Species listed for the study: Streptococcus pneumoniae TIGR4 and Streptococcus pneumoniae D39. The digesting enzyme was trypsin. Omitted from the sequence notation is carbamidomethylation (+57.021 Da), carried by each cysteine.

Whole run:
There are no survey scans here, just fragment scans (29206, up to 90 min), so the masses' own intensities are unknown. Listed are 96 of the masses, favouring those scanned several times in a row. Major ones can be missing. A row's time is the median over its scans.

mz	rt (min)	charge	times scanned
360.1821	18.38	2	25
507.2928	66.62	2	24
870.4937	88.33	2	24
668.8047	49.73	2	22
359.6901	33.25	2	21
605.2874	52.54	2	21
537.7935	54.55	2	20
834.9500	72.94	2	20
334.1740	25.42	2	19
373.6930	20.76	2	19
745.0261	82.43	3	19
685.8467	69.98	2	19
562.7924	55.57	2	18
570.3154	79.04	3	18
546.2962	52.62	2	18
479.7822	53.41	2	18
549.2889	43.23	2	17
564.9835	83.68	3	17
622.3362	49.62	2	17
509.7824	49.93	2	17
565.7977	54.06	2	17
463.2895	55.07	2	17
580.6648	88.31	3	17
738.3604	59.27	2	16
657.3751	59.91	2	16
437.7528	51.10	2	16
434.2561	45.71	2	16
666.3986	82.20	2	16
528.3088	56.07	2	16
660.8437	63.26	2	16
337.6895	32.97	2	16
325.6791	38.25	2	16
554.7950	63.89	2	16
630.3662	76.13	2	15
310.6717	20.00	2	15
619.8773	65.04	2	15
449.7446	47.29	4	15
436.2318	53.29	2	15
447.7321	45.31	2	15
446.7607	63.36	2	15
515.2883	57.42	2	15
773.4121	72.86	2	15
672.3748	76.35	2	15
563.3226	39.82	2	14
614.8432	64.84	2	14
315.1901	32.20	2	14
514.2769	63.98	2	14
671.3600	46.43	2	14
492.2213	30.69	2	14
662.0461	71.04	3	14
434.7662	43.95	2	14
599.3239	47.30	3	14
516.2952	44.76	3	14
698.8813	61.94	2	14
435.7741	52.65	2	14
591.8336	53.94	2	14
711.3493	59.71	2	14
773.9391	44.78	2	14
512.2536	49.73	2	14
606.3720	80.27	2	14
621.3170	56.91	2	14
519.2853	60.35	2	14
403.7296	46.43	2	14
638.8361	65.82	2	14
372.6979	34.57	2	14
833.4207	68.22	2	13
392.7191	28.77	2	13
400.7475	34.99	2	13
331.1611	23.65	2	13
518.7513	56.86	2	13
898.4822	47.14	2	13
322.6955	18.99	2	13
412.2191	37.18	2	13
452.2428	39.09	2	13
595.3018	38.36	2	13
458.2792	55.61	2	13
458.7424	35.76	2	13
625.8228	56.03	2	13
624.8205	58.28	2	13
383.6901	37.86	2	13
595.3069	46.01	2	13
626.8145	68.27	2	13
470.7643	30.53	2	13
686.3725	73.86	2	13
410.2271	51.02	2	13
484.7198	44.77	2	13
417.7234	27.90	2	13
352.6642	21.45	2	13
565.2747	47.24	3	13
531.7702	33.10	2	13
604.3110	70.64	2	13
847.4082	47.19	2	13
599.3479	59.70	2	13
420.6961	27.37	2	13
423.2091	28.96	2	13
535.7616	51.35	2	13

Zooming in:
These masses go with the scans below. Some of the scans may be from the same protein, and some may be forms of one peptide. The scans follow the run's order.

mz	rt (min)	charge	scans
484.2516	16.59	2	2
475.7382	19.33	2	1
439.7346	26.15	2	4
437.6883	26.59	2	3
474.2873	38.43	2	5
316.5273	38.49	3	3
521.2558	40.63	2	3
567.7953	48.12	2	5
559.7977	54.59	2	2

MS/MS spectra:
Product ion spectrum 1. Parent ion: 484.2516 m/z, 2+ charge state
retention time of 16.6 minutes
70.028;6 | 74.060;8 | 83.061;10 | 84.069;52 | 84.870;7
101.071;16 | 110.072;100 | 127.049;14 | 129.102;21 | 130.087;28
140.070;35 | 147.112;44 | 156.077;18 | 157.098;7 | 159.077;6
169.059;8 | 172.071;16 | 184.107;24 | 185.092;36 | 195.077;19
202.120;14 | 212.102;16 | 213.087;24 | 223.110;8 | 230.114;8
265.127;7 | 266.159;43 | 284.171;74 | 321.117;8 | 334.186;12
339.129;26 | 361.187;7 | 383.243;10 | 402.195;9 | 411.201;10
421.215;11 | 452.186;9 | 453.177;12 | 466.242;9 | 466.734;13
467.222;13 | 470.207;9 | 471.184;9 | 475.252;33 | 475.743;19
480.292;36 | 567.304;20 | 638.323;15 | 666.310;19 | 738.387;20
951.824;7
Interpreted peaks: y_1 147.112; y_2 284.171; y_3 383.243; y_4 480.292; y_7 738.387; b_2 230.114; b_8++ 411.201; y_1-H2O 129.102; y_1-NH3 130.087; y_2-H2O 266.159; y_7-NH3++ 361.187; b_2-H2O 212.102; b_2-NH3 213.087; b_5-H2O 470.207; b_5-NH3 471.184; b_7-H2O 666.310; b_8-H2O++ 402.195; a_1 101.071; a_2 202.120; parent-H2O++ 475.252; parent-NH3++ 475.743; internal SP-CO 157.098; internal TG 159.077; internal GN 172.071; internal SP 185.092; internal PVH 334.186; Imm-T 74.060; Imm-H 110.072
Likeliest peptide: QTGNSPVHK - 99%
Protein: Formate acetyltransferase (pflB, A0A0H2ZQE4)

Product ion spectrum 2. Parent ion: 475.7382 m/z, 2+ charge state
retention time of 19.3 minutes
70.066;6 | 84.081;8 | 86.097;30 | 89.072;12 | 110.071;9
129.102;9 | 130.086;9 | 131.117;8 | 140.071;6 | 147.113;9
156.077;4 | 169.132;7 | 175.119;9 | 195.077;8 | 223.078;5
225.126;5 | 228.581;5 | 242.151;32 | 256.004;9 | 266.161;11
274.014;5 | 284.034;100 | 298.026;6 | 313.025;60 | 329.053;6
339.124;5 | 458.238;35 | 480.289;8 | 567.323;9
Interpreted peaks: y_1 147.113; y_4 480.289; y_5 567.323; y_1-H2O 129.102; y_1-NH3 130.086; y_2-H2O 266.161; b_2-H2O 195.077; Imm-P 70.066; Imm-K-NH3 84.081; Imm-H 110.071
Likeliest peptide: [Gln->pyro-Glu]-QTGNSPVHK - 90%
Protein: Formate acetyltransferase (pflB, A0A0H2ZQE4)

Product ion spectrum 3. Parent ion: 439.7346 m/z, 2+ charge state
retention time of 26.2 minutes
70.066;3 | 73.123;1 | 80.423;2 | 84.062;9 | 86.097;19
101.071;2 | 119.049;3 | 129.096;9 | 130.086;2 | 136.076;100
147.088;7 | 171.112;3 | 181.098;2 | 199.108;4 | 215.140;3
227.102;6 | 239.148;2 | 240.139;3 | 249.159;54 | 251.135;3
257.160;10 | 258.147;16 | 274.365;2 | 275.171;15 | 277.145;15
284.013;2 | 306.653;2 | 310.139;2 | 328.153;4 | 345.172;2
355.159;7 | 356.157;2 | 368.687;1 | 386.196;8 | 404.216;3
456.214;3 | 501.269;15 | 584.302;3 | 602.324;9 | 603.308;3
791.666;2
Interpreted peaks: y_2 275.171; y_3 404.216; y_4 501.269; y_4++ 251.135; y_5 602.324; y_1-NH3 130.086; y_2-H2O 257.160; y_2-NH3 258.147; y_3-H2O 386.196; y_5-H2O 584.302; a_2 249.159; internal TP-CO 171.112; internal TP-H2O 181.098; internal TP 199.108; internal LT 215.140; internal PE 227.102; internal TPE-H2O 310.139; internal TPE 328.153; internal TPEQ 456.214; Imm-P 70.066; Imm-L/I 86.097; Imm-Q 101.071; Imm-Y 136.076
Likeliest peptide: YLTPEQK - 98%
Protein: Formate acetyltransferase (pflB, A0A0H2ZQE4)

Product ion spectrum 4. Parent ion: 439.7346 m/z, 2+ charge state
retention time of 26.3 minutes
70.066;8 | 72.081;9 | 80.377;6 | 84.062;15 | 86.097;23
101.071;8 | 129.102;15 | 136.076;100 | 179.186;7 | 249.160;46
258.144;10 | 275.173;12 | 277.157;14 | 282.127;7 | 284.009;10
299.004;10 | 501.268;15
Interpreted peaks: y_2 275.173; y_4 501.268; b_2 277.157; y_1-H2O 129.102; y_2-NH3 258.144; a_2 249.160; Imm-P 70.066; Imm-L/I 86.097; Imm-Q 101.071; Imm-Y 136.076
Likeliest peptide: YLTPEQK - 95%
Protein: Formate acetyltransferase (pflB, A0A0H2ZQE4)

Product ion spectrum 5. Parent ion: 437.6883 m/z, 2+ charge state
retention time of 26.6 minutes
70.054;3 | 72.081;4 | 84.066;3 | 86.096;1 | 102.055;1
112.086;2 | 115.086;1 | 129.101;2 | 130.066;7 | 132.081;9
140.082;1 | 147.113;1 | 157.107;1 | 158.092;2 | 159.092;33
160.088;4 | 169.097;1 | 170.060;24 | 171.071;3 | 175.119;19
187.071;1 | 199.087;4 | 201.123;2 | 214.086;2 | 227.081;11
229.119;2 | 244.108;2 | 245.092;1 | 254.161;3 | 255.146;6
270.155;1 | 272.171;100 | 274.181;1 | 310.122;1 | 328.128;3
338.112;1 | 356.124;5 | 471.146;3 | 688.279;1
Interpreted peaks: y_1 175.119; y_2 272.171; y_6 688.279; b_2 244.108; y_1-H2O 157.107; y_1-NH3 158.092; y_2-H2O 254.161; y_2-NH3 255.146; internal GE 187.071; Imm-E 102.055; Imm-R-NH3 112.086; Imm-W 159.092
Likeliest peptide: WGEDDPR - 95%
Protein: Formate acetyltransferase (pflB, A0A0H2ZQE4)

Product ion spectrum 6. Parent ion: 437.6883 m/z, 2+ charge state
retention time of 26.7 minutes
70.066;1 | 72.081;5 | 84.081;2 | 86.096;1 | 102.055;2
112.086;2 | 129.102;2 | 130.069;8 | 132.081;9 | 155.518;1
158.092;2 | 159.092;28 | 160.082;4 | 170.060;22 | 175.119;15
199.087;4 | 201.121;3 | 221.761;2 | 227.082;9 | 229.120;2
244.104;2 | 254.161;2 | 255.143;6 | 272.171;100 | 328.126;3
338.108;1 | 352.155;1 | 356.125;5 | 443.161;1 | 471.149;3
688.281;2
Same precursor as scan 5 and at about the same time. The peaks in common include scan 5's b_2, y_1, y_2 and y_6.
Interpreted peaks: y_1 175.119; y_2 272.171; y_6 688.281; b_2 244.104; y_1-NH3 158.092; y_2-H2O 254.161; y_2-NH3 255.143; Imm-P 70.066; Imm-E 102.055; Imm-R-NH3 112.086; Imm-W 159.092
Likeliest peptide: WGEDDPR - 98%
Protein: Formate acetyltransferase (pflB, A0A0H2ZQE4)

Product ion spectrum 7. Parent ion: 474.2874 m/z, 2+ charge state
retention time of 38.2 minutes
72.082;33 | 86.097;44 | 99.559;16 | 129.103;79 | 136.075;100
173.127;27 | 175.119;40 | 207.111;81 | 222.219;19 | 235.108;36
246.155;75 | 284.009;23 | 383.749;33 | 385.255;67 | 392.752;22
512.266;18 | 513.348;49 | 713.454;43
Interpreted peaks: y_1 175.119; y_3 385.255; y_4 513.348; y_6 713.454; y_7++ 392.752; b_2 235.108; y_7-H2O++ 383.749; a_2 207.111; Imm-V 72.082; Imm-L/I 86.097; Imm-Y 136.075
Likeliest peptide: YATVKPIR - 99%
Protein: Formate acetyltransferase (pflB, A0A0H2ZQE4)

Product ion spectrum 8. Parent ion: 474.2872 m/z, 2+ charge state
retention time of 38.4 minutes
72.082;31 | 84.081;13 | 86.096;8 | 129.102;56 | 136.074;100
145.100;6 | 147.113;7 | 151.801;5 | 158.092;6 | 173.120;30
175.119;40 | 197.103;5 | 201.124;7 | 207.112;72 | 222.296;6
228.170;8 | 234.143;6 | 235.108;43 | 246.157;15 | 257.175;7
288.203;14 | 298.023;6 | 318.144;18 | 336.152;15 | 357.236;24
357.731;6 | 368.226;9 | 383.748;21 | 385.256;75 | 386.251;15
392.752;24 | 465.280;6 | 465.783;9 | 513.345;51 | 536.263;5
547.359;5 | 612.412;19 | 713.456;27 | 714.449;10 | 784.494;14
The same precursor as scan 7 and at about the same time. Recurring here: that scan's b_2, y_1, y_3, y_4, y_6 and y_7++.
Interpreted peaks: y_1 175.119; y_2 288.203; y_3 385.256; y_4 513.345; y_4++ 257.175; y_5 612.412; y_6 713.456; y_6++ 357.236; y_7 784.494; y_7++ 392.752; b_2 235.108; b_3 336.152; y_1-NH3 158.092; y_3-NH3 368.226; y_7-H2O++ 383.748; b_3-H2O 318.144; a_2 207.112; parent-H2O++ 465.280; parent-NH3++ 465.783; internal VK 228.170; Imm-V 72.082; Imm-K-NH3 84.081; Imm-L/I 86.096; Imm-Y 136.074
Likeliest peptide: YATVKPIR - 99%
Protein: Formate acetyltransferase (pflB, A0A0H2ZQE4)

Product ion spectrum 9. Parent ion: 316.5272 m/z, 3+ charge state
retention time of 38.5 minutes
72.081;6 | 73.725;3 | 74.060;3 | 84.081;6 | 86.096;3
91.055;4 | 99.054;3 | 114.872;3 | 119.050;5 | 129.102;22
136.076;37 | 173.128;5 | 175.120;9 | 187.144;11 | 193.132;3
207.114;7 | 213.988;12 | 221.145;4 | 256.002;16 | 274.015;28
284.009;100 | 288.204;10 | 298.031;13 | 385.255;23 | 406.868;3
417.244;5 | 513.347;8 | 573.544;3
The same neutral mass as scan 8, in a different charge state and at about the same time. The peaks in common include scan 8's y_1, y_2, y_3 and y_4.
Interpreted peaks: y_1 175.120; y_2 288.204; y_3 385.255; y_3++ 193.132; y_4 513.347; a_2 207.114; Imm-V 72.081; Imm-T 74.060; Imm-K-NH3 84.081; Imm-L/I 86.096; Imm-Y 136.076
Likeliest peptide: YATVKPIR - 95%
Protein: Formate acetyltransferase (pflB, A0A0H2ZQE4)

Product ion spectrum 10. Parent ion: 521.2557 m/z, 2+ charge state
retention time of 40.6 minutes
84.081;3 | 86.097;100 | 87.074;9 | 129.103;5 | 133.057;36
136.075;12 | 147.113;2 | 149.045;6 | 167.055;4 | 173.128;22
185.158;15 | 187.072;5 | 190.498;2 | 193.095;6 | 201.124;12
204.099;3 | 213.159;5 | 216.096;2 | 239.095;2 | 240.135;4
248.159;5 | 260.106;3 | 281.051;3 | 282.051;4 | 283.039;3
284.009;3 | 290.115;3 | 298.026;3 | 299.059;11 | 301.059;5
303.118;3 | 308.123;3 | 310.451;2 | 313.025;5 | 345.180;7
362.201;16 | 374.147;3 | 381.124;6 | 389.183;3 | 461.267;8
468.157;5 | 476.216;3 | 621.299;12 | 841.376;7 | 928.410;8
Interpreted peaks: y_1 147.113; y_2 248.159; y_3 362.201; y_4 461.267; y_5 621.299; y_7 841.376; y_8 928.410; b_2 201.124; y_1-H2O 129.103; y_3-NH3 345.180; b_3-H2O 240.135; a_2 173.128; internal NT 216.096; internal CV 260.106; internal SGY 308.123; internal CVN 374.147; Imm-K-NH3 84.081; Imm-L/I 86.097; Imm-Y 136.075
Likeliest peptide: ISGYCVNTK - 99%
Protein: Formate acetyltransferase (pflB, A0A0H2ZQE4)

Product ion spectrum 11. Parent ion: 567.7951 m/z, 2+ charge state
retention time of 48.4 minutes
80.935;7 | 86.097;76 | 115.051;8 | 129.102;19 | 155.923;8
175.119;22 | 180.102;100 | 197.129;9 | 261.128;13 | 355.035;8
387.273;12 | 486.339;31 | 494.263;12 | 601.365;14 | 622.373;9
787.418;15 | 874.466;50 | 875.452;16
Interpreted peaks: y_1 175.119; y_3 387.273; y_4 486.339; y_5 601.365; y_7 787.418; y_8 874.466; b_2 261.128; b_2-CH4SO 197.129; Imm-L/I 86.097
Likeliest peptide: IM[Oxidation]SGEDVIVR - 99%
Protein: Formate acetyltransferase (pflB, A0A0H2ZQE4)

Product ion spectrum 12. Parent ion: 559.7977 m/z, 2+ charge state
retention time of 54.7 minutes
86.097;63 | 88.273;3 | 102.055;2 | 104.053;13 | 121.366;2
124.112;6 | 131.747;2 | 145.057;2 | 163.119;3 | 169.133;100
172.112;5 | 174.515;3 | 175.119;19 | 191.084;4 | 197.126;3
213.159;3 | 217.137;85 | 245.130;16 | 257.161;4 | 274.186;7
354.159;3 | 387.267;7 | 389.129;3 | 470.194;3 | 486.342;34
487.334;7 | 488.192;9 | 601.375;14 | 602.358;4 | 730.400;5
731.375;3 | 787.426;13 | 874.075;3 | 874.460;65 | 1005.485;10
Relative to scan 11, the neutral mass is about 15.99 Da lighter. Shared peaks include that scan's y_1, y_3, y_4, y_5, y_7 and y_8. Shifted by that mass: that scan's b_2 to 245.130.
Interpreted peaks: y_1 175.119; y_2 274.186; y_3 387.267; y_4 486.342; y_5 601.375; y_6 730.400; y_7 787.426; y_8 874.460; y_9 1005.485; b_2 245.130; y_2-NH3 257.161; a_2 217.137; internal VI 213.159; internal SGED 389.129; Imm-L/I 86.097; Imm-E 102.055; Imm-M 104.053
Likeliest peptide: IMSGEDVIVR - 99%
Protein: Formate acetyltransferase (pflB, A0A0H2ZQE4)

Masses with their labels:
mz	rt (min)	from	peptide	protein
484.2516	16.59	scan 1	QTGNSPVHK	pflB
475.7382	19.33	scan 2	[Gln->pyro-Glu]-QTGNSPVHK	pflB
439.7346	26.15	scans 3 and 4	YLTPEQK	pflB
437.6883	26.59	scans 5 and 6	WGEDDPR	pflB
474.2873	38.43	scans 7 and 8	YATVKPIR	pflB
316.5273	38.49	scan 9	YATVKPIR	pflB
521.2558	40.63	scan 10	ISGYCVNTK	pflB
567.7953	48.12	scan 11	IM[Oxidation]SGEDVIVR	pflB
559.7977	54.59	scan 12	IMSGEDVIVR	pflB

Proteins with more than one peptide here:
- Scans 1, 2, 3, 4, 5, 6, 7, 8, 9, 10, 11 and 12: 6 peptides of Formate acetyltransferase (pflB, A0A0H2ZQE4). These scans cover residues 543-550, 568-574, 617-625 and 727-752 of its 774 residues.